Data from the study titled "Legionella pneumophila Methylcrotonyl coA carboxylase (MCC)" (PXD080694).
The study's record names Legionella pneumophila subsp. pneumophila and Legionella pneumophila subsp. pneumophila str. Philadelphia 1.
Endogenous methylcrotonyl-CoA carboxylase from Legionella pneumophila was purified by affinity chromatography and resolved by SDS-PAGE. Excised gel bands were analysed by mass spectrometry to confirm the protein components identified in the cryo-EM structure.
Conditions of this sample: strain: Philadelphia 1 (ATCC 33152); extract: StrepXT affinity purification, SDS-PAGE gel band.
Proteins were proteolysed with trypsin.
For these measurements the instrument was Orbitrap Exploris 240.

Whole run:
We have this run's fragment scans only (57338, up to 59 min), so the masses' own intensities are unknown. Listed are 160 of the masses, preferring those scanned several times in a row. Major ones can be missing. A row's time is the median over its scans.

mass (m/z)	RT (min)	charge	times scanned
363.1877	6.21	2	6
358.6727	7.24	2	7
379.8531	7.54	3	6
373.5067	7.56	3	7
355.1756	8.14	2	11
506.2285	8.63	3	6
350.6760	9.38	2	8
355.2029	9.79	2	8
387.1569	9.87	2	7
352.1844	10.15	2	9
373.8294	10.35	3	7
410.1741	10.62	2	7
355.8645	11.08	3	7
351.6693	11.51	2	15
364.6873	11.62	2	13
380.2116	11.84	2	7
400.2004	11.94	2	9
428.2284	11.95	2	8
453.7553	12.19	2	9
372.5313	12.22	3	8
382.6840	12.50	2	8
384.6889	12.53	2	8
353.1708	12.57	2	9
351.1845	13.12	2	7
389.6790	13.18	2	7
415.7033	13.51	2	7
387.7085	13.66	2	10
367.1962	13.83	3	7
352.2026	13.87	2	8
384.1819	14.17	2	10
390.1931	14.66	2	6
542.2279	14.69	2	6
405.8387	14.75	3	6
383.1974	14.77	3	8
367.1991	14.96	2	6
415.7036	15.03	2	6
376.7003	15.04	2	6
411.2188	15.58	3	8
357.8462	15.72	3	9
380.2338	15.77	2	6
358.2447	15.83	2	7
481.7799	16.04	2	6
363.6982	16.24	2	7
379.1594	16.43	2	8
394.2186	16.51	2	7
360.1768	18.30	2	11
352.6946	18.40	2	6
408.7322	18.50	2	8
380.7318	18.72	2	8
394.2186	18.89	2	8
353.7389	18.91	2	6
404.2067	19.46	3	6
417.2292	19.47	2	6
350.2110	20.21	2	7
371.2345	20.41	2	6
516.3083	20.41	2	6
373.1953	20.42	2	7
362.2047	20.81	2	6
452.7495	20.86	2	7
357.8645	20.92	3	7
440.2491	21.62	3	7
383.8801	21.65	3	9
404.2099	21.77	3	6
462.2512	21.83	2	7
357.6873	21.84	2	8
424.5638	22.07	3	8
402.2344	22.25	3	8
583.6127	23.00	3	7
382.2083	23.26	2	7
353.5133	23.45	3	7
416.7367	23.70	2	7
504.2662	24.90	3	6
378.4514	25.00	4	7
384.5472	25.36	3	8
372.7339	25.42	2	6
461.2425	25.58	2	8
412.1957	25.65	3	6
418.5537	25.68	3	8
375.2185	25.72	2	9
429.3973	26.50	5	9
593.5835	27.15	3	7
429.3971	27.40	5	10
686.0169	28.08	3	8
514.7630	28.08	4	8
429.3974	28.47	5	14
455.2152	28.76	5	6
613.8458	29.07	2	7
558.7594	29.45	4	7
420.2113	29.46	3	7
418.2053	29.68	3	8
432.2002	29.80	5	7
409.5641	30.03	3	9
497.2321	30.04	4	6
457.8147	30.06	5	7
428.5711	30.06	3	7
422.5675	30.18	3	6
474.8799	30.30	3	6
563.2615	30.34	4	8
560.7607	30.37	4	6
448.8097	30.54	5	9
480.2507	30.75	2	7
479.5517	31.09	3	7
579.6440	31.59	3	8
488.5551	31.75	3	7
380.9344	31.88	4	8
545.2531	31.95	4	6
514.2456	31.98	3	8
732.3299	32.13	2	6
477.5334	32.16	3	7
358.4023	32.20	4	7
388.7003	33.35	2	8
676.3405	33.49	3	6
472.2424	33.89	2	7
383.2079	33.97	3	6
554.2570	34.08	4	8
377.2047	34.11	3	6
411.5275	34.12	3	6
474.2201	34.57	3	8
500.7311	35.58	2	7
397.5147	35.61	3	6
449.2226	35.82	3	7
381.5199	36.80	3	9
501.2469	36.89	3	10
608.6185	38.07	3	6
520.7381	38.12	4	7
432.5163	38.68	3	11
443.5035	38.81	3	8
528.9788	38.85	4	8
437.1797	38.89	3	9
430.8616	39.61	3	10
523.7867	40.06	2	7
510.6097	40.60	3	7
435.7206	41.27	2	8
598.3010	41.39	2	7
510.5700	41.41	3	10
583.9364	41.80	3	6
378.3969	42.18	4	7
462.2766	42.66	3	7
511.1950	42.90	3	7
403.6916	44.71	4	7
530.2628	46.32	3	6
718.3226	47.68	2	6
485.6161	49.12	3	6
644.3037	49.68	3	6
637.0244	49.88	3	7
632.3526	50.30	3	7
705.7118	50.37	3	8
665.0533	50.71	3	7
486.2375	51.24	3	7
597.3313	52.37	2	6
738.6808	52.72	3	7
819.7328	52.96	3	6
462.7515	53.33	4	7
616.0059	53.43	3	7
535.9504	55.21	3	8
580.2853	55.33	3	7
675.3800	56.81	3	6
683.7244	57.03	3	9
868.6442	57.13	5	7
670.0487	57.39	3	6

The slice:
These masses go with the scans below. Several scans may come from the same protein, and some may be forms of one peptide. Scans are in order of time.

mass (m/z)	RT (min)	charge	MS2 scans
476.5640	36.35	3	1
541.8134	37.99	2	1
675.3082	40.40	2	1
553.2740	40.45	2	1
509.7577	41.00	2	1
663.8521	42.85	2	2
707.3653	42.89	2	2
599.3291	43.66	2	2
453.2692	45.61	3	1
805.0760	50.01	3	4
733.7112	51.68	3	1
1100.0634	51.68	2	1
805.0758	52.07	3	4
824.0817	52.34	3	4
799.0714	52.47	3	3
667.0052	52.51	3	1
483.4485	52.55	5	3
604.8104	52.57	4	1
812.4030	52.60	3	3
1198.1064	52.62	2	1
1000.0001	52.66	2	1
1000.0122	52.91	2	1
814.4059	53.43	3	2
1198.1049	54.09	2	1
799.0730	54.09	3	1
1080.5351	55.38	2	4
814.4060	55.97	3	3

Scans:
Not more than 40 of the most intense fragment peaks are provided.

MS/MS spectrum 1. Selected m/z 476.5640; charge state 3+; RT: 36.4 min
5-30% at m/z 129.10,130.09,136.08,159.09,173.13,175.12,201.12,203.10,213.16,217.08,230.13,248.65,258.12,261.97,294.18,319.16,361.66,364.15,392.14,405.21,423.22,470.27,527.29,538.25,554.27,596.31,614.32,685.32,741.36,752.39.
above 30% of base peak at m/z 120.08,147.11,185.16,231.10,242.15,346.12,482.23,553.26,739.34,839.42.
Assigned peaks: 120.08 is b2-NH3(2+), 129.10 is y1-H2O, 130.09 is y1-NH3, 147.11 is y1, 294.18 is y2, 364.15 is internal SEF, 392.14 is internal EFD, 405.21 is y3-H2O, 423.22 is y3, 470.27 is b4, 527.29 is b5, 538.25 is y4, 596.31 is b6-H2O, 614.32 is b6, 685.32 is y5
Peptide: RVVDGSEFDEFK
How sure: 99%
Other possibilities: none

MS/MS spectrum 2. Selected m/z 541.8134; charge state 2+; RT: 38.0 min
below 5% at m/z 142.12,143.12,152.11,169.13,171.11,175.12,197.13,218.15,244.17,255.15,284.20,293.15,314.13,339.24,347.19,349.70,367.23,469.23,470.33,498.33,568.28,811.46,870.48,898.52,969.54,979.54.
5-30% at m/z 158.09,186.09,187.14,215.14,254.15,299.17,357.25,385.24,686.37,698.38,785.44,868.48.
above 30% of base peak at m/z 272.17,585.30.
Assigned peaks: 143.12 is internal GI-CO, 158.09 is y1-NH3, 171.11 is internal GI, 175.12 is y1, 187.14 is a2, 197.13 is b2-H2O, 215.14 is b2, 244.17 is a3, 254.15 is b3-H2O, 255.15 is y2-NH3, 272.17 is y2, 284.20 is internal GII, 293.15 is y5(2+), 314.13 is internal PTD, 349.70 is y6(2+), 357.25 is a4, 367.23 is b4-H2O, 385.24 is b4, 470.33 is a5, 498.33 is b5, 568.28 is y5-NH3, 585.30 is y5, 698.38 is y6, 811.46 is b8, 868.48 is y8, 969.54 is y9
Peptide: LTGIIPTDPR
How sure: 99%
Other possibilities: none

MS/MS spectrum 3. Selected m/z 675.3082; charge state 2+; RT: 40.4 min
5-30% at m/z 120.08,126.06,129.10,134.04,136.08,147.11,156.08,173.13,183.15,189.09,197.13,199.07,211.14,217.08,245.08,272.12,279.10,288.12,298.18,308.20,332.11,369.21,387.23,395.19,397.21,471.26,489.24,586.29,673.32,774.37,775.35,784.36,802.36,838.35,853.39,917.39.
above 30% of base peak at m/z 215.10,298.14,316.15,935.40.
Assigned peaks: 134.04 is y1, 136.08 is Y immonium, 183.15 is internal PL-CO, 189.09 is internal DT-CO, 197.13 is internal VP, 199.07 is internal DT-H2O, 211.14 is internal PL, 215.10 is b2, 217.08 is internal DT, 245.08 is y2-H2O, 279.10 is internal YD, 298.14 is b3-H2O, 308.20 is internal PPL, 316.15 is b3, 332.11 is y3-H2O, 397.21 is b4-H2O, 471.26 is internal PPLY, 489.24 is internal PLYD, 586.29 is internal PPLYD, 673.32 is internal PPLYDS, 838.35 is y7, 917.39 is y8-H2O, 935.40 is y8
Peptide: VDTVPPLYDSED
How sure: 90%
Other possibilities: none

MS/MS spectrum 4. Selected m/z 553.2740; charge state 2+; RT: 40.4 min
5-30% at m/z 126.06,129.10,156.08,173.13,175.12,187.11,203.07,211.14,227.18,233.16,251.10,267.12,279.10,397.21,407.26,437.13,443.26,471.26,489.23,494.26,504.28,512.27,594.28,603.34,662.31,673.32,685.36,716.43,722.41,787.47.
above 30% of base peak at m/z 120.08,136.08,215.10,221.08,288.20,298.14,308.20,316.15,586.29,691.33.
Compared with scan 3, the neutral mass is about 244.07 Da lighter. Recurring here: scan 3's b2 and b3. Moved by the same mass: that scan's y7 to 594.28 (y5 here), y8 to 691.33 (y6 here).
Assigned peaks: 136.08 is Y immonium, 187.11 is a2, 203.07 is y2-H2O, 211.14 is internal PL, 215.10 is b2, 221.08 is y2, 251.10 is internal YD-CO, 279.10 is internal YD, 298.14 is b3-H2O, 308.20 is internal PPL, 316.15 is b3, 397.21 is b4-H2O, 407.26 is internal VPPL, 471.26 is internal PPLY, 489.23 is internal PLYD, 494.26 is b5-H2O, 512.27 is b5, 586.29 is internal PPLYD, 594.28 is y5, 673.32 is y6-H2O, 691.33 is y6, 722.41 is b7
Peptide: VDTVPPLYDS
How sure: 99%
Other possibilities: none

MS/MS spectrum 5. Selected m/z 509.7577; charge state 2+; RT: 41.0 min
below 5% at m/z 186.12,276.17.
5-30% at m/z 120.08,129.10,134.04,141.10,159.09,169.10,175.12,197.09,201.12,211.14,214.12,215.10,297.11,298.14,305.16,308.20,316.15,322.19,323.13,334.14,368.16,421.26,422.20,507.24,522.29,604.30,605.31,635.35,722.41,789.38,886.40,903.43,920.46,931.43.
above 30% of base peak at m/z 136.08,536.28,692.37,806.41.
Against scan 4, the neutral mass is about 87.03 Da lighter. The peaks in common include scan 4's b2, b3 and b7. Shifted by that mass: scan 4's y2 to 134.04 (y1 here), y5 to 507.24 (y4 here), y6 to 604.30 (y5 here).
Assigned peaks: 134.04 is y1, 136.08 is Y immonium, 197.09 is b2-H2O, 215.10 is b2, 297.11 is y2, 298.14 is b3-H2O, 308.20 is internal PPL, 316.15 is b3, 507.24 is y4, 604.30 is y5, 722.41 is b7
Peptide: VDTVPPLYD
How sure: 99%
Other possibilities: none

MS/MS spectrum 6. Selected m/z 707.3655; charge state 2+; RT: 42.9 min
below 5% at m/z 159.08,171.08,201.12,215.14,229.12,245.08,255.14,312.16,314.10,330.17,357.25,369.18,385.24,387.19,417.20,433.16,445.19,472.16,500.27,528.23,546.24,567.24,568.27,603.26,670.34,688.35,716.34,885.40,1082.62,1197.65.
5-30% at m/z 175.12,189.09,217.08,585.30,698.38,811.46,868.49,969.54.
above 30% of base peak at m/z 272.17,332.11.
Compared with scan 2, the neutral mass is about 331.10 Da heavier. The peaks in common include scan 2's y1, y2, y5, y6, y8 and y9. Shifted by that mass: that scan's b2 to 546.24 (b5 here), b4 to 716.34 (b7 here).
Assigned peaks: 159.08 is internal TG, 175.12 is y1, 189.09 is a2, 201.12 is internal DL-CO, 215.14 is internal LT, 217.08 is b2, 229.12 is internal DL, 245.08 is internal ED, 255.14 is y2-NH3, 272.17 is y2, 312.16 is internal DLT-H2O, 314.10 is b3-H2O, 330.17 is internal DLT, 332.11 is b3, 385.24 is internal LTGI, 387.19 is internal DLTG, 445.19 is b4, 528.23 is b5-H2O, 546.24 is b5, 568.27 is y5-NH3, 585.30 is y5, 603.26 is b6, 688.35 is a7, 698.38 is y6, 716.34 is b7, 811.46 is y7, 868.49 is y8, 969.54 is y9, 1082.62 is y10, 1197.65 is y11
Peptide: SEDLTGIIPTDPR
How sure: 99%
Other possibilities: none

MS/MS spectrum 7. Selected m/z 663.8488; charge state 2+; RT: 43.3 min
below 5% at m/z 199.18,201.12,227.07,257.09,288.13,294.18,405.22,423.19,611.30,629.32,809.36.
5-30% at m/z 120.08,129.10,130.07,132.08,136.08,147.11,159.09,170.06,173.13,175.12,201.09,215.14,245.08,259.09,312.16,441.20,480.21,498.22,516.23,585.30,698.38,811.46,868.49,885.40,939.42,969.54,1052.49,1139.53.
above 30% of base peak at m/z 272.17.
Compared with scan 6, the neutral mass is about 87.03 Da lighter. The peaks in common include that scan's y1, y2, y5, y6, y7, y8 and y9. Shifted by that mass: that scan's b3 to 245.08 (b2 here), b6 to 516.23 (b5 here), b7 to 629.32 (b6 here).
Assigned peaks: 175.12 is y1, 215.14 is internal LT, 227.07 is b2-H2O, 245.08 is b2, 272.17 is y2, 441.20 is b4-H2O, 498.22 is b5-H2O, 516.23 is b5, 585.30 is y5, 611.30 is b6-H2O, 629.32 is b6, 698.38 is y6, 811.46 is y7, 868.49 is y8, 969.54 is y9
Peptide: EDLTGIIPTDPR
How sure: 99%
Other possibilities: none

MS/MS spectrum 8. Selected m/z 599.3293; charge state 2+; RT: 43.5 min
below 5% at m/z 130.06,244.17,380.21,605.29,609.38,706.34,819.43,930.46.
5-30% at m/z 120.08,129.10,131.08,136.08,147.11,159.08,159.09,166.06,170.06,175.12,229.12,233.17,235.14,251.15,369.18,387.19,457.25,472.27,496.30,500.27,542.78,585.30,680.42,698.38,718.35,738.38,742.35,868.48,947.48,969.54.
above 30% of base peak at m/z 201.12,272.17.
Against scan 2, the neutral mass is about 115.03 Da heavier. Shared peaks include scan 2's y1, y2, y5, y6, y8 and y9. Moved by the same mass: that scan's b4 to 500.27 (b5 here).
Assigned peaks: 131.08 is internal TG-CO, 159.08 is internal TG, 175.12 is y1, 201.12 is a2, 229.12 is b2, 272.17 is y2, 369.18 is b4-H2O, 387.19 is b4, 472.27 is a5, 500.27 is b5, 585.30 is y5, 698.38 is y6, 868.48 is y8, 969.54 is y9
Peptide: DLTGIIPTDPR
How sure: 99%
Other possibilities: none

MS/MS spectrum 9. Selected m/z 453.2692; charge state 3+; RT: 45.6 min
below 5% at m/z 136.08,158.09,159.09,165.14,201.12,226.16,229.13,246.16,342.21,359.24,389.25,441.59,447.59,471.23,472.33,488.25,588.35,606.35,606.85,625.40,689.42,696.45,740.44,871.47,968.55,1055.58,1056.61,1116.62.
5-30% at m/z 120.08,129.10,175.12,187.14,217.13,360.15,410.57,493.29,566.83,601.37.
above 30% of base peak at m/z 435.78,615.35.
Assigned peaks: 120.08 is F immonium, 158.09 is y1-NH3, 175.12 is y1, 226.16 is b2, 229.13 is y2-NH3, 246.16 is y2, 342.21 is y3-NH3, 359.24 is y3, 360.15 is internal PFD, 410.57 is y10(3+), 435.78 is y7(2+), 447.59 is parent-NH3(3+), 471.23 is b4-NH3, 472.33 is y4, 488.25 is b4, 493.29 is y8(2+), 566.83 is y9(2+), 601.37 is y5, 606.35 is y10-H2O(2+), 606.85 is y10-NH3(2+), 615.35 is y10(2+), 740.44 is y6-NH3, 968.55 is y8-NH3
Peptide: KPFDIREIIAR
How sure: 99%
Other possibilities: none

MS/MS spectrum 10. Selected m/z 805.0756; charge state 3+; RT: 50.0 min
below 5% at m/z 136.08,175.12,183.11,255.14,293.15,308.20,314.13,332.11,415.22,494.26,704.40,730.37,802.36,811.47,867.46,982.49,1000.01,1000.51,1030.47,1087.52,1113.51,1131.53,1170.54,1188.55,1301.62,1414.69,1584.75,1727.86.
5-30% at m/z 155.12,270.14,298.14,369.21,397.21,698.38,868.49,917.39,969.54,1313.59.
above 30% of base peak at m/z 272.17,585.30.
Compared with scan 6, this peptide measures about 999.49 Da heavier. Shared peaks include scan 6's y1, y2, y5, y6, y7, y8 and y9.
Assigned peaks: 136.08 is Y immonium, 175.12 is y1, 255.14 is y2-NH3, 272.17 is y2, 293.15 is y5(2+), 298.14 is b3-H2O, 308.20 is internal PPL, 314.13 is internal PTD, 332.11 is internal DSE, 397.21 is b4-H2O, 415.22 is b4, 494.26 is b5-H2O, 585.30 is y5, 698.38 is y6, 704.40 is b7-H2O, 811.47 is y7, 867.46 is b8-H2O, 868.49 is y8, 969.54 is y9, 982.49 is b9-H2O, 1000.01 is y18(2+), 1000.51 is b9, 1087.52 is b10, 1313.59 is b12-H2O, 1584.75 is b15-H2O
Peptide: VDTVPPLYDSEDLTGIIPTDPR
How sure: 90%
Other possibilities: none

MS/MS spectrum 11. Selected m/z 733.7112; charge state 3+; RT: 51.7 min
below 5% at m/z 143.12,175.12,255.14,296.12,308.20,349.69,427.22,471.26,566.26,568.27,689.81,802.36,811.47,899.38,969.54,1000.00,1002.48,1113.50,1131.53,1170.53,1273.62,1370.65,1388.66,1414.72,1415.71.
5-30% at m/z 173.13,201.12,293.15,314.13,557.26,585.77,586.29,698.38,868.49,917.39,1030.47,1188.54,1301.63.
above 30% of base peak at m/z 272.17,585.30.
Relative to scan 10, this peptide measures about 214.09 Da lighter. The peaks in common include scan 10's y2, y5, y5(2+), y6, y7, y8, y9 and y18(2+). Moved by the same mass: scan 10's b4 to 201.12 (b2 here).
Assigned peaks: 173.13 is a2, 175.12 is y1, 201.12 is b2, 255.14 is y2-NH3, 272.17 is y2, 293.15 is y5(2+), 296.12 is internal PTD-H2O, 308.20 is internal PPL, 314.13 is internal PTD, 349.69 is y6(2+), 471.26 is internal PPLY, 568.27 is y5-NH3, 585.30 is y5, 698.38 is y6, 811.47 is y7, 868.49 is y8, 969.54 is y9, 1000.00 is y18(2+), 1002.48 is b9, 1370.65 is b13-H2O, 1388.66 is b13
Peptide: TVPPLYDSEDLTGIIPTDPR
How sure: 90%
Other possibilities: none

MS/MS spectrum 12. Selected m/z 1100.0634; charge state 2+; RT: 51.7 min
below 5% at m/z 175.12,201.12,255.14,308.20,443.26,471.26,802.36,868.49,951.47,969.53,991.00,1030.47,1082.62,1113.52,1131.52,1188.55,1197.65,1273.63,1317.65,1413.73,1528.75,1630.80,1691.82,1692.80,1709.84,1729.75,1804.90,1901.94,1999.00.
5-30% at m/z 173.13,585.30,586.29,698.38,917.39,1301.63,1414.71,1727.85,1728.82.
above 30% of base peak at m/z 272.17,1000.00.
Same neutral mass as scan 11, at another charge and at about the same time. The peaks in common include that scan's b2, y1, y2, y5, y6, y8, y9 and y18(2+).
Assigned peaks: 173.13 is a2, 175.12 is y1, 201.12 is b2, 255.14 is y2-NH3, 272.17 is y2, 308.20 is internal PPL, 471.26 is internal PPLY, 585.30 is y5, 586.29 is internal PPLYD, 698.38 is y6, 868.49 is y8, 951.47 is y17(2+), 969.53 is y9, 991.00 is y18-H2O(2+), 1000.00 is y18(2+), 1082.62 is y10, 1197.65 is y11, 1528.75 is y14, 1691.82 is y15, 1804.90 is y16, 1901.94 is y17, 1999.00 is y18
Peptide: TVPPLYDSEDLTGIIPTDPR
How sure: 99%
Other possibilities: none

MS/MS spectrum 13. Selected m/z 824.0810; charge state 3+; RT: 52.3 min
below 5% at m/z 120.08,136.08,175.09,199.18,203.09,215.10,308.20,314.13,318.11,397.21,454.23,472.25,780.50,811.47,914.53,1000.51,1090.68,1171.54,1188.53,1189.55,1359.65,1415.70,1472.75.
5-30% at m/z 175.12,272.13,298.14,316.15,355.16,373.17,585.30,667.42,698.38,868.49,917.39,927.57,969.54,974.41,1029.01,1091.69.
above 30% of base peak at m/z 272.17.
Assigned peaks: 136.08 is Y immonium, 175.12 is y1, 272.13 is b2, 272.17 is y2, 298.14 is internal DTV-H2O, 308.20 is internal PPL, 314.13 is internal PTD, 316.15 is internal DTV, 355.16 is b3-H2O, 373.17 is b3, 454.23 is b4-H2O, 472.25 is b4, 585.30 is y5, 698.38 is y6, 811.47 is y7, 868.49 is y8, 969.54 is y9
Peptide: [Carbamidomethyl]-VDTVPPLYDSEDLTGIIPTDPR
How sure: 25%
Other possibilities: VD[Carbamidomethyl]TVPPLYDSEDLTGIIPTDPR (confidence 5%)

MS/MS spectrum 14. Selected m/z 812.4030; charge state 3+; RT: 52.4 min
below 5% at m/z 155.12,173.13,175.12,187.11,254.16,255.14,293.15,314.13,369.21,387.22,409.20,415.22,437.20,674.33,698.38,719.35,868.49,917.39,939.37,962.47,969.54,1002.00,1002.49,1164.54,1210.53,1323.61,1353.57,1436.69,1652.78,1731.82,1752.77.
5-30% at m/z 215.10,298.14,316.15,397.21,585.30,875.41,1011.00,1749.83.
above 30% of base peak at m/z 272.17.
Compared with scan 10, this peptide measures about 21.98 Da heavier. The peaks in common include scan 10's b4, y1, y2, y5, y5(2+), y6, y8 and y9. Shifted by that mass, divided by the ion's charge: that scan's y18(2+) to 1011.00.
Assigned peaks: 175.12 is y1, 187.11 is a2, 215.10 is b2, 254.16 is y2-H2O, 255.14 is y2-NH3, 272.17 is y2, 293.15 is y5(2+), 298.14 is b3-H2O, 314.13 is internal PTD, 316.15 is b3, 387.22 is a4, 397.21 is b4-H2O, 415.22 is b4, 585.30 is y5, 698.38 is y6, 868.49 is y8, 962.47 is y17(2+), 969.54 is y9, 1002.00 is y18-H2O(2+), 1002.49 is y18-NH3(2+), 1011.00 is y18(2+), 1353.57 is b12
Peptide: VDTVPPLYDSEDLTGIIPTDPR, carrying a sodium ion in place of a proton (+21.982 Da) at an undetermined site
How sure: 90%
Other possibilities: none

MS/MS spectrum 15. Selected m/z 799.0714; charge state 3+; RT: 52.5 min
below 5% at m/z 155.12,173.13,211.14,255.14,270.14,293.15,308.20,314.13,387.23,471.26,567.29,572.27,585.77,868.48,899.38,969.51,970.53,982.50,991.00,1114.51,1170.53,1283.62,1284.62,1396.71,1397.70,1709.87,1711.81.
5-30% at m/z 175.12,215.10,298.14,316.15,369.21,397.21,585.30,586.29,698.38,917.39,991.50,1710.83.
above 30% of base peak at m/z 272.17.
Assigned peaks: 175.12 is y1, 211.14 is internal PL, 215.10 is b2, 255.14 is y2-NH3, 272.17 is y2, 293.15 is y5(2+), 298.14 is b3-H2O, 308.20 is internal PPL, 314.13 is internal PTD, 316.15 is b3, 397.21 is b4-H2O, 471.26 is internal PPLY, 567.29 is y5-H2O, 585.30 is y5, 698.38 is y6, 868.48 is y8, 982.50 is b9, 991.00 is y18(2+)
Peptide: VDTVPPLYD[Dehydrated]SEDLTGIIPTDPR
How sure: 15%
Other possibilities: VDTVPPLYDSED[Dehydrated]LTGIIPTDPR (confidence 5%); VDTVPPLYDSEDLT[Dehydrated]GIIPTDPR (confidence 5%); VDTVPPLYDS[Dehydrated]EDLTGIIPTDPR (confidence 5%)

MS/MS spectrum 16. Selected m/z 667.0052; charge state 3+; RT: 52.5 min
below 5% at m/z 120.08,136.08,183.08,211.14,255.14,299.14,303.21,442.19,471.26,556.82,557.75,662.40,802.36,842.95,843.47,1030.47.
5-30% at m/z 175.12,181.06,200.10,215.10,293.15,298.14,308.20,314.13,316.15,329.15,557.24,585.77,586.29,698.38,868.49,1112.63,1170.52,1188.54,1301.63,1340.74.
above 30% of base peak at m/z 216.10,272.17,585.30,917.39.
Compared with scan 11, this peptide measures about 200.12 Da lighter. Shared peaks include scan 11's y1, y2, y5, y5(2+), y6 and y8. Moved by the same mass: scan 11's b9 to 802.36 (b7 here), b13 to 1188.54 (b11 here).
Assigned peaks: 136.08 is Y immonium, 175.12 is y1, 211.14 is internal PL, 255.14 is y2-NH3, 272.17 is y2, 293.15 is y5(2+), 308.20 is b3, 314.13 is internal PTD, 471.26 is b4, 585.30 is y5, 586.29 is b5, 698.38 is y6, 802.36 is b7, 868.49 is y8, 917.39 is b8, 1030.47 is b9, 1170.52 is b11-H2O, 1188.54 is b11, 1301.63 is b12
Peptide: PPLYDSEDLTGIIPTDPR
How sure: 99%
Other possibilities: none

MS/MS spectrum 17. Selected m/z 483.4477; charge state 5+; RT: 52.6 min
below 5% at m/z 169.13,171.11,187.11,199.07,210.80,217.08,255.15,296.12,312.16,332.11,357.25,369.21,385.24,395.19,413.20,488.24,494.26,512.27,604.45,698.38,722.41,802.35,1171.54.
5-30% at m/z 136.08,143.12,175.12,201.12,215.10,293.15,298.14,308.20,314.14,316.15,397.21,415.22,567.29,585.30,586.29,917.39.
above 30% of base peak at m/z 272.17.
The same neutral mass as scan 10, at another charge, but 3 min later. Shared peaks include that scan's b4, y1, y2, y5, y5(2+) and y6.
Assigned peaks: 136.08 is Y immonium, 143.12 is internal GI-CO, 171.11 is internal GI, 175.12 is y1, 187.11 is a2, 199.07 is internal DT-H2O, 201.12 is internal TV, 215.10 is b2, 217.08 is internal DT, 255.15 is y2-NH3, 272.17 is y2, 293.15 is y5(2+), 296.12 is internal PTD-H2O, 298.14 is b3-H2O, 308.20 is internal PPL, 314.14 is internal PTD, 316.15 is b3, 332.11 is internal DSE, 397.21 is b4-H2O, 413.20 is internal DTVP, 415.22 is b4, 488.24 is y4, 494.26 is b5-H2O, 512.27 is b5, 567.29 is y5-H2O, 585.30 is y5, 698.38 is y6, 722.41 is b7
Peptide: VDTVPPLYDSEDLTGIIPTDPR
How sure: 90%
Other possibilities: none

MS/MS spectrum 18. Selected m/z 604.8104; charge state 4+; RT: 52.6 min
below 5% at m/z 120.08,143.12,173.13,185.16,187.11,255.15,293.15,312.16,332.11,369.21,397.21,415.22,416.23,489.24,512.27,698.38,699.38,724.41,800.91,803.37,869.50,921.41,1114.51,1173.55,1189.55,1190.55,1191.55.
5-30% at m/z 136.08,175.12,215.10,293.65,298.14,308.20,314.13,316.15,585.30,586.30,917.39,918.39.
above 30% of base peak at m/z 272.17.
Assigned peaks: 136.08 is Y immonium, 175.12 is y1, 187.11 is a2, 215.10 is b2, 255.15 is y2-NH3, 272.17 is y2, 293.15 is y5(2+), 293.65 is y5(2+) 13C, 298.14 is b3-H2O, 308.20 is internal PPL, 314.13 is internal PTD, 316.15 is b3, 332.11 is internal DSE, 397.21 is b4-H2O, 415.22 is b4, 512.27 is b5, 585.30 is y5, 586.30 is y5 13C, 698.38 is y6, 699.38 is y6 13C
Peptide: VDTVPPLYDSEDLTGIIPTDPR via the M+3 peak
How sure: 90%
Other possibilities: none

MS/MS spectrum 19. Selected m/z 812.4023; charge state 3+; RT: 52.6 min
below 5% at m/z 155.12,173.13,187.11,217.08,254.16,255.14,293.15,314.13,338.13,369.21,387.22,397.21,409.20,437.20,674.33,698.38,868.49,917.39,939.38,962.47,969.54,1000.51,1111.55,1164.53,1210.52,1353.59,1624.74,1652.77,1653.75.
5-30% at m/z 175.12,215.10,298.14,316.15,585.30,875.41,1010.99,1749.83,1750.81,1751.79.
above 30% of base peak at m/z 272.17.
Same precursor as scan 14 and at about the same time. Shared peaks include that scan's y2, y5, y5(2+), y6, y8, y9, y17(2+) and y18(2+).
Assigned peaks: 175.12 is y1, 187.11 is a2, 215.10 is b2, 217.08 is internal DT, 254.16 is y2-H2O, 255.14 is y2-NH3, 272.17 is y2, 293.15 is y5(2+), 298.14 is b3-H2O, 314.13 is internal PTD, 316.15 is b3, 397.21 is b4-H2O, 585.30 is y5, 698.38 is y6, 868.49 is y8, 962.47 is y17(2+), 969.54 is y9, 1010.99 is y18(2+), 1353.59 is b12, 1624.74 is b15
Peptide: VDTVPPLYDSEDLTGIIPTDPR, carrying a sodium ion in place of a proton (+21.982 Da) at an undetermined site
How sure: 90%
Other possibilities: none

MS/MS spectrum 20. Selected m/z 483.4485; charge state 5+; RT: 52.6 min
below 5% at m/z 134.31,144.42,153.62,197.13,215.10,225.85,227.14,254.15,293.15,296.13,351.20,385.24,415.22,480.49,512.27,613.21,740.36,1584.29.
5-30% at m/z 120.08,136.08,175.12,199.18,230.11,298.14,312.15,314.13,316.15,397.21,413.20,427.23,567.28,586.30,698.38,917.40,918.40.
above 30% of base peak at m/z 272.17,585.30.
Same neutral mass as scan 10, at another charge, but 3 min later. The peaks in common include scan 10's b4, y1, y2, y5, y5(2+) and y6.
Assigned peaks: 136.08 is Y immonium, 175.12 is y1, 197.13 is internal VP, 215.10 is b2, 272.17 is y2, 293.15 is y5(2+), 296.13 is internal PTD-H2O, 298.14 is b3-H2O, 314.13 is internal PTD, 316.15 is b3, 385.24 is internal LTGI, 397.21 is b4-H2O, 413.20 is internal DTVP, 415.22 is b4, 512.27 is b5, 567.28 is y5-H2O, 585.30 is y5, 698.38 is y6
Peptide: VDTVPPLYDSEDLTGIIPTDPR
How sure: 90%
Other possibilities: none

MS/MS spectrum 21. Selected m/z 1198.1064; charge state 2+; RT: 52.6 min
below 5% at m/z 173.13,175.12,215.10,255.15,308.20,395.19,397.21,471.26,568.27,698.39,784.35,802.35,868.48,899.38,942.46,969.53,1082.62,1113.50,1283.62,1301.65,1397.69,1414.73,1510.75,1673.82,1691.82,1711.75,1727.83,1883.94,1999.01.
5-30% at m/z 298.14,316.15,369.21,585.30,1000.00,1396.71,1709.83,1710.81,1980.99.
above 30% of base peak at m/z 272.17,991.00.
Assigned peaks: none made
Peptide: unknown

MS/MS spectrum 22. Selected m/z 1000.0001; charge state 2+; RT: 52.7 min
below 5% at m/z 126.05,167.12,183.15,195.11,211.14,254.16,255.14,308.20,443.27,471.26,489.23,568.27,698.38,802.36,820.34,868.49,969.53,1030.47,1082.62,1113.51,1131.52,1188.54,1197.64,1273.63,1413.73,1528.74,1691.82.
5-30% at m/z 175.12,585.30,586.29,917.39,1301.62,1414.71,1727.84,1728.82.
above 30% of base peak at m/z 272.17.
Same neutral mass as scan 16, in a different charge state and at about the same time. Recurring here: that scan's b9, b11, b12, y1, y2, y5, y6 and y8.
Assigned peaks: 167.12 is a2, 175.12 is y1, 183.15 is internal PL-CO, 195.11 is b2, 211.14 is internal PL, 254.16 is y2-H2O, 255.14 is y2-NH3, 272.17 is y2, 308.20 is b3, 443.27 is a4, 471.26 is b4, 489.23 is internal PLYD, 568.27 is b5-H2O, 585.30 is y5, 586.29 is b5, 698.38 is y6, 802.36 is b7, 868.49 is y8, 917.39 is b8, 969.53 is y9, 1030.47 is b9, 1082.62 is y10, 1113.51 is b10-H2O, 1131.52 is b10, 1188.54 is b11, 1197.64 is y11, 1273.63 is a12, 1301.62 is b12, 1413.73 is y13, 1414.71 is b13, 1528.74 is y14, 1691.82 is y15, 1727.84 is b16
Peptide: PPLYDSEDLTGIIPTDPR
How sure: 99%
Other possibilities: none

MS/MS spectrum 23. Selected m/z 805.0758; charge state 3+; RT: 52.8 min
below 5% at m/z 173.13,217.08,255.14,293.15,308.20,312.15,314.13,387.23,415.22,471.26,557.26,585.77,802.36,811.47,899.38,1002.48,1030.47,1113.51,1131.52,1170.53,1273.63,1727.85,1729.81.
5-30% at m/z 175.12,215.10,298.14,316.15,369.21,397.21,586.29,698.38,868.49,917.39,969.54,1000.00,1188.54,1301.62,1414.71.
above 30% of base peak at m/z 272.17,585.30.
The same neutral mass as scan 20, at another charge and at about the same time. Recurring here: scan 20's b2, b3, b4, y1, y2, y5, y5(2+) and y6.
Assigned peaks: 175.12 is y1, 215.10 is b2, 217.08 is internal DT, 255.14 is y2-NH3, 272.17 is y2, 293.15 is y5(2+), 298.14 is b3-H2O, 308.20 is internal PPL, 314.13 is internal PTD, 316.15 is b3, 387.23 is a4, 397.21 is b4-H2O, 415.22 is b4, 471.26 is internal PPLY, 585.30 is y5, 698.38 is y6, 811.47 is y7, 868.49 is y8, 969.54 is y9, 1000.00 is y18(2+)
Peptide: VDTVPPLYDSEDLTGIIPTDPR
How sure: 90%
Other possibilities: none

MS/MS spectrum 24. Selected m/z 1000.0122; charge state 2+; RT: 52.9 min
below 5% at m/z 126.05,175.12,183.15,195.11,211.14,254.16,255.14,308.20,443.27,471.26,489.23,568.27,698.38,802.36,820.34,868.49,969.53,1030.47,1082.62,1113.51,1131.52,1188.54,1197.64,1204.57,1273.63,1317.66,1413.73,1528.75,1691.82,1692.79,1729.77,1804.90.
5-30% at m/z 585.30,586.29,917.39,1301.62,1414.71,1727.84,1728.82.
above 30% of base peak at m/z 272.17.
The same neutral mass as scan 16, in a different charge state and at about the same time. The peaks in common include scan 16's b9, b11, b12, y1, y2, y5, y6 and y8.
Assigned peaks: 175.12 is y1, 183.15 is internal PL-CO, 195.11 is b2, 211.14 is internal PL, 254.16 is y2-H2O, 255.14 is y2-NH3, 272.17 is y2, 308.20 is b3, 443.27 is a4, 471.26 is b4, 489.23 is internal PLYD, 568.27 is b5-H2O, 585.30 is y5, 586.29 is b5, 698.38 is y6, 802.36 is b7, 868.49 is y8, 917.39 is b8, 969.53 is y9, 1030.47 is b9, 1082.62 is y10, 1113.51 is b10-H2O, 1131.52 is b10, 1188.54 is b11, 1197.64 is y11, 1273.63 is a12, 1301.62 is b12, 1413.73 is y13, 1414.71 is b13, 1528.75 is y14, 1691.82 is y15, 1727.84 is b16, 1804.90 is y16
Peptide: PPLYDSEDLTGIIPTDPR
How sure: 90%
Other possibilities: none

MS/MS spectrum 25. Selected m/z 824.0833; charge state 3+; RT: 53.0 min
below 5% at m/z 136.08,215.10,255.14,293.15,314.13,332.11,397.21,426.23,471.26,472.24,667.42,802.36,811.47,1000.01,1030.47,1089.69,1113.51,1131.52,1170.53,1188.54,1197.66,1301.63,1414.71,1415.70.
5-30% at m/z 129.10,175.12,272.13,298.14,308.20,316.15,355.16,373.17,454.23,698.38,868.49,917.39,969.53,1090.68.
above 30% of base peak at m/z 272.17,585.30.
Relative to scan 20, this peptide measures about 57.02 Da heavier. Shared peaks include scan 20's y1, y2, y5, y5(2+) and y6. Moved by the same mass: scan 20's b2 to 272.13, b3 to 373.17, b4 to 472.24.
Assigned peaks: 129.10 is a1, 136.08 is Y immonium, 175.12 is y1, 255.14 is y2-NH3, 272.13 is b2, 272.17 is y2, 293.15 is y5(2+), 298.14 is internal DTV-H2O, 308.20 is internal PPL, 314.13 is internal PTD, 316.15 is internal DTV, 332.11 is internal DSE, 355.16 is b3-H2O, 373.17 is b3, 426.23 is y8-NH3(2+), 454.23 is b4-H2O, 471.26 is internal PPLY, 472.24 is b4, 585.30 is y5, 698.38 is y6, 811.47 is y7, 868.49 is y8, 969.53 is y9, 1000.01 is y18(2+), 1197.66 is y11
Peptide: [Carbamidomethyl]-VDTVPPLYDSEDLTGIIPTDPR
How sure: 55%
Other possibilities: VD[Carbamidomethyl]TVPPLYDSEDLTGIIPTDPR (confidence 15%)

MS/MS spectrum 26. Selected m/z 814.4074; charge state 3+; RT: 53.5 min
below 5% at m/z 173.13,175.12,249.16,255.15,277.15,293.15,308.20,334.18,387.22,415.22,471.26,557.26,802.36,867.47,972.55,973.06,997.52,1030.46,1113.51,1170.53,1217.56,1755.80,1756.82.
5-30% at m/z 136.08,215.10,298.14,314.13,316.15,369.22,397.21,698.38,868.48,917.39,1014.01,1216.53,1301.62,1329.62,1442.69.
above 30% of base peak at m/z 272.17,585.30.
Assigned peaks: 136.08 is Y immonium, 175.12 is y1, 215.10 is b2, 249.16 is internal LY-CO, 255.15 is y2-NH3, 272.17 is y2, 277.15 is internal LY, 293.15 is y5(2+), 298.14 is b3-H2O, 308.20 is internal PPL, 314.13 is internal PTD, 316.15 is b3, 387.22 is a4, 397.21 is b4-H2O, 415.22 is b4, 471.26 is internal PPLY, 585.30 is y5, 698.38 is y6, 867.47 is b8-H2O, 997.52 is y9, 1014.01 is y18(2+)
Peptide: VDTVPPLYDSEDLT[Formyl]GIIPTDPR
How sure: 35%
Other possibilities: none

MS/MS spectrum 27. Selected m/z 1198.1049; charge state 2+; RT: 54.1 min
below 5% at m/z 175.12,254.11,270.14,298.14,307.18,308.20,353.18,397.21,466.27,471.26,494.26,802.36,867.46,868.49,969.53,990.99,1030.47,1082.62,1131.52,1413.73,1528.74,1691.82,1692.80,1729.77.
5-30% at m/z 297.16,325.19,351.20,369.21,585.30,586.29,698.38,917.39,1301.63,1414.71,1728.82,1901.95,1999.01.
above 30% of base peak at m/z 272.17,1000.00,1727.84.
Assigned peaks: 175.12 is y1, 270.14 is a3, 272.17 is y2, 298.14 is b3, 308.20 is internal PPL, 369.21 is a4, 397.21 is b4, 466.27 is a5, 471.26 is internal PPLY, 494.26 is b5, 585.30 is y5, 586.29 is internal PPLYD, 698.38 is y6, 867.46 is b8, 868.49 is y8, 969.53 is y9, 990.99 is y18-H2O(2+), 1000.00 is y18(2+), 1082.62 is y10, 1413.73 is y13, 1528.74 is y14, 1691.82 is y15, 1901.95 is y17, 1999.01 is y18
Peptide: VDT[Dehydrated]VPPLYDSEDLTGIIPTDPR
How sure: 45%
Other possibilities: VD[Dehydrated]TVPPLYDSEDLTGIIPTDPR (confidence 40%)

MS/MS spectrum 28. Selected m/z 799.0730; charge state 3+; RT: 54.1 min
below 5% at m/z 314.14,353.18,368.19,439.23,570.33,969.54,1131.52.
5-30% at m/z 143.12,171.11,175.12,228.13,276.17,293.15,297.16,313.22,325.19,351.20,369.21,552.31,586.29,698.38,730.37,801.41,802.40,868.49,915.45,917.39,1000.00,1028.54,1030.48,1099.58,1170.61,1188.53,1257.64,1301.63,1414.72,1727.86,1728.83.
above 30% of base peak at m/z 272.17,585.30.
Assigned peaks: 175.12 is y1, 272.17 is y2, 293.15 is y5(2+), 314.14 is internal PTD, 585.30 is y5, 698.38 is y6, 868.49 is y8, 969.54 is y9, 1000.00 is y18(2+)
Peptide: VDT[Dehydrated]VPPLYDSEDLTGIIPTDPR
How sure: 20%
Other possibilities: VD[Dehydrated]TVPPLYDSEDLTGIIPTDPR (confidence 15%)

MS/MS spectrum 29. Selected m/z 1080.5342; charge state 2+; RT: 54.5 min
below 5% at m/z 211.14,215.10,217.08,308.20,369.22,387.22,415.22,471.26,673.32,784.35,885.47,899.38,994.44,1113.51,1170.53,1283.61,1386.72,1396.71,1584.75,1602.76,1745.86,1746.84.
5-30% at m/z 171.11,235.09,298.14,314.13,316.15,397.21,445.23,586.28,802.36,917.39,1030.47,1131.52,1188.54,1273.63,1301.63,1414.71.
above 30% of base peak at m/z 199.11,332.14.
Relative to scan 17, the neutral mass is about 253.15 Da lighter. Recurring here: scan 17's b2, b3 and b4. Shifted by that mass: scan 17's y4 to 235.09 (y2 here), y5 to 332.14 (y3 here), y6 to 445.23 (y4 here).
Assigned peaks: 171.11 is internal GI, 199.11 is internal PT, 211.14 is internal PL, 215.10 is b2, 217.08 is y2-H2O, 235.09 is y2, 298.14 is b3-H2O, 308.20 is internal PPL, 314.13 is y3-H2O, 316.15 is b3, 332.14 is y3, 387.22 is a4, 397.21 is b4-H2O, 415.22 is b4, 445.23 is y4, 471.26 is internal PPLY, 586.28 is internal PPLYD, 673.32 is internal PPLYDS, 885.47 is b8, 1584.75 is b15-H2O, 1602.76 is b15
Peptide: VDTVPPLYDSEDLTGIIPTD
How sure: 90%
Other possibilities: none

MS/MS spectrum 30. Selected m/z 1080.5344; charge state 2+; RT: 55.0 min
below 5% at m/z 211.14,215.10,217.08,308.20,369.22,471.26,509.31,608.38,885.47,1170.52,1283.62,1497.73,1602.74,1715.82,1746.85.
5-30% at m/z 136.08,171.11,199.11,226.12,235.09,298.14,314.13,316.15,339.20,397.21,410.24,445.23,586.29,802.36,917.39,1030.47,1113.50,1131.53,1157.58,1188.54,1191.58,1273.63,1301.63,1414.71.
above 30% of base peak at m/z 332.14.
Same precursor as scan 29 and at about the same time. The peaks in common include that scan's b2, b3, b8, b15, y2, y3 and y4.
Assigned peaks: 136.08 is Y immonium, 171.11 is internal GI, 199.11 is internal PT, 211.14 is internal PL, 215.10 is b2, 217.08 is y2-H2O, 235.09 is y2, 298.14 is b3-H2O, 308.20 is internal PPL, 314.13 is y3-H2O, 316.15 is b3, 332.14 is y3, 397.21 is b4-H2O, 445.23 is y4, 471.26 is internal PPLY, 586.29 is internal PPLYD, 885.47 is b8, 1602.74 is b15, 1715.82 is b16
Peptide: VDTVPPLYDSEDLTGIIPTD
How sure: 90%
Other possibilities: none

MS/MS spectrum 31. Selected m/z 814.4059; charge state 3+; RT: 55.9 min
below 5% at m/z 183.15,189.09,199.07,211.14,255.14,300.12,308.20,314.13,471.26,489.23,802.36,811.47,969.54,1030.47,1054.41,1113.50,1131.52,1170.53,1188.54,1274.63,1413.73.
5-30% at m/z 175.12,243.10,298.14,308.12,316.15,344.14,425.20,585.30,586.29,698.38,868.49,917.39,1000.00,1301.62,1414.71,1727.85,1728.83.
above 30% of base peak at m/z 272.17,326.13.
Compared with scan 20, the neutral mass is about 27.99 Da heavier. Recurring here: that scan's y1, y2, y5 and y6. Moved by the same mass: scan 20's b2 to 243.10, b3 to 344.14.
Assigned peaks: 175.12 is y1, 183.15 is internal PL-CO, 211.14 is internal PL, 243.10 is b2, 255.14 is y2-NH3, 272.17 is y2, 308.20 is internal PPL, 314.13 is internal PTD, 316.15 is a3, 326.13 is b3-H2O, 344.14 is b3, 425.20 is b4-H2O, 471.26 is internal PPLY, 489.23 is internal PLYD, 585.30 is y5, 698.38 is y6, 811.47 is y7, 868.49 is y8, 969.54 is y9, 1000.00 is y18(2+), 1413.73 is y13
Peptide: [Formyl]-VDTVPPLYDSEDLTGIIPTDPR
How sure: 90%
Other possibilities: none

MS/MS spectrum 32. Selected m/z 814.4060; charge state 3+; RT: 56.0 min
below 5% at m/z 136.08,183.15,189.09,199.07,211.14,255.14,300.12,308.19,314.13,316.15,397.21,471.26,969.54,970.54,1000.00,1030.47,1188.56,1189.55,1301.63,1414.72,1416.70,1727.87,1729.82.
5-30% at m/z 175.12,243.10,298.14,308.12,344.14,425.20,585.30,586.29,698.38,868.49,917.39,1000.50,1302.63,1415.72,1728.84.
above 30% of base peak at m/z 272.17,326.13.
Assigned peaks: 136.08 is Y immonium, 175.12 is y1, 183.15 is internal PL-CO, 211.14 is internal PL, 243.10 is b2, 255.14 is y2-NH3, 272.17 is y2, 308.19 is internal PPL, 314.13 is internal PTD, 316.15 is a3, 326.13 is b3-H2O, 344.14 is b3, 425.20 is b4-H2O, 471.26 is internal PPLY, 585.30 is y5, 698.38 is y6, 868.49 is y8, 969.54 is y9, 1000.00 is y18(2+)
Peptide: [Formyl]-VDTVPPLYDSEDLTGIIPTDPR
How sure: 40%
Other possibilities: none

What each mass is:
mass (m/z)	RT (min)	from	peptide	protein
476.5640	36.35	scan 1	RVVDGSEFDEFK	Propionyl CoA carboxylase beta subunit (Q5ZUH1)
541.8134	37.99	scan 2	LTGIIPTDPR	Propionyl CoA carboxylase beta subunit (Q5ZUH1)
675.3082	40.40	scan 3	VDTVPPLYDSED	Propionyl CoA carboxylase beta subunit (Q5ZUH1)
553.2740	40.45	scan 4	VDTVPPLYDS	Propionyl CoA carboxylase beta subunit (Q5ZUH1)
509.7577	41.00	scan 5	VDTVPPLYD	Propionyl CoA carboxylase beta subunit (Q5ZUH1)
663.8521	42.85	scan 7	EDLTGIIPTDPR	Propionyl CoA carboxylase beta subunit (Q5ZUH1)
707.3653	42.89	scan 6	SEDLTGIIPTDPR	Propionyl CoA carboxylase beta subunit (Q5ZUH1)
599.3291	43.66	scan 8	DLTGIIPTDPR	Propionyl CoA carboxylase beta subunit (Q5ZUH1)
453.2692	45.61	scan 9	KPFDIREIIAR	Propionyl CoA carboxylase beta subunit (Q5ZUH1)
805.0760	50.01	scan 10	VDTVPPLYDSEDLTGIIPTDPR	Propionyl CoA carboxylase beta subunit (Q5ZUH1)
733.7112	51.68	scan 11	TVPPLYDSEDLTGIIPTDPR	Propionyl CoA carboxylase beta subunit (Q5ZUH1)
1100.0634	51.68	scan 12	TVPPLYDSEDLTGIIPTDPR	Propionyl CoA carboxylase beta subunit (Q5ZUH1)
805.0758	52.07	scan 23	VDTVPPLYDSEDLTGIIPTDPR	Propionyl CoA carboxylase beta subunit (Q5ZUH1)
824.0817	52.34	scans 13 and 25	[Carbamidomethyl]-VDTVPPLYDSEDLTGIIPTDPR (uncertain)	Propionyl CoA carboxylase beta subunit (Q5ZUH1), if the peptide is right
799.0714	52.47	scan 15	VDTVPPLYD[Dehydrated]SEDLTGIIPTDPR (only a guess)	Propionyl CoA carboxylase beta subunit (Q5ZUH1), if the peptide is right
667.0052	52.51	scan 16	PPLYDSEDLTGIIPTDPR	Propionyl CoA carboxylase beta subunit (Q5ZUH1)
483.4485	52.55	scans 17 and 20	VDTVPPLYDSEDLTGIIPTDPR	Propionyl CoA carboxylase beta subunit (Q5ZUH1)
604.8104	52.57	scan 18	VDTVPPLYDSEDLTGIIPTDPR via the M+3 peak	Propionyl CoA carboxylase beta subunit (Q5ZUH1)
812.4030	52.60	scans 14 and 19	VDTVPPLYDSEDLTGIIPTDPR + a sodium ion in place of a proton (+21.982 Da) (site open)	Propionyl CoA carboxylase beta subunit (Q5ZUH1)
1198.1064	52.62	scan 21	unknown	-
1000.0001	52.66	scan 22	PPLYDSEDLTGIIPTDPR	Propionyl CoA carboxylase beta subunit (Q5ZUH1)
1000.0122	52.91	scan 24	PPLYDSEDLTGIIPTDPR	Propionyl CoA carboxylase beta subunit (Q5ZUH1)
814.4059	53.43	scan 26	VDTVPPLYDSEDLT[Formyl]GIIPTDPR (only a guess)	Propionyl CoA carboxylase beta subunit (Q5ZUH1), if the peptide is right
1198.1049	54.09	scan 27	VDT[Dehydrated]VPPLYDSEDLTGIIPTDPR (site uncertain)	Propionyl CoA carboxylase beta subunit (Q5ZUH1)
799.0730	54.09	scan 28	VDT[Dehydrated]VPPLYDSEDLTGIIPTDPR (only a guess)	Propionyl CoA carboxylase beta subunit (Q5ZUH1), if the peptide is right
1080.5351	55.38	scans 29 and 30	VDTVPPLYDSEDLTGIIPTD	Propionyl CoA carboxylase beta subunit (Q5ZUH1)
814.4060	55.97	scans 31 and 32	[Formyl]-VDTVPPLYDSEDLTGIIPTDPR	Propionyl CoA carboxylase beta subunit (Q5ZUH1)

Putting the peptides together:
- Scans 1, 2, 3, 4, 5, 6, 7, 8, 9, 10, 11, 12, 14, 16, 17, 18, 19, 20, 22, 23, 24, 27, 29, 30 and 31: 13 peptides of Propionyl CoA carboxylase beta subunit (lpg1827, Q5ZUH1). These scans cover residues 277-320 of its 535 residues. Scans 13, 15, 25, 26, 28 and 32 may belong here too.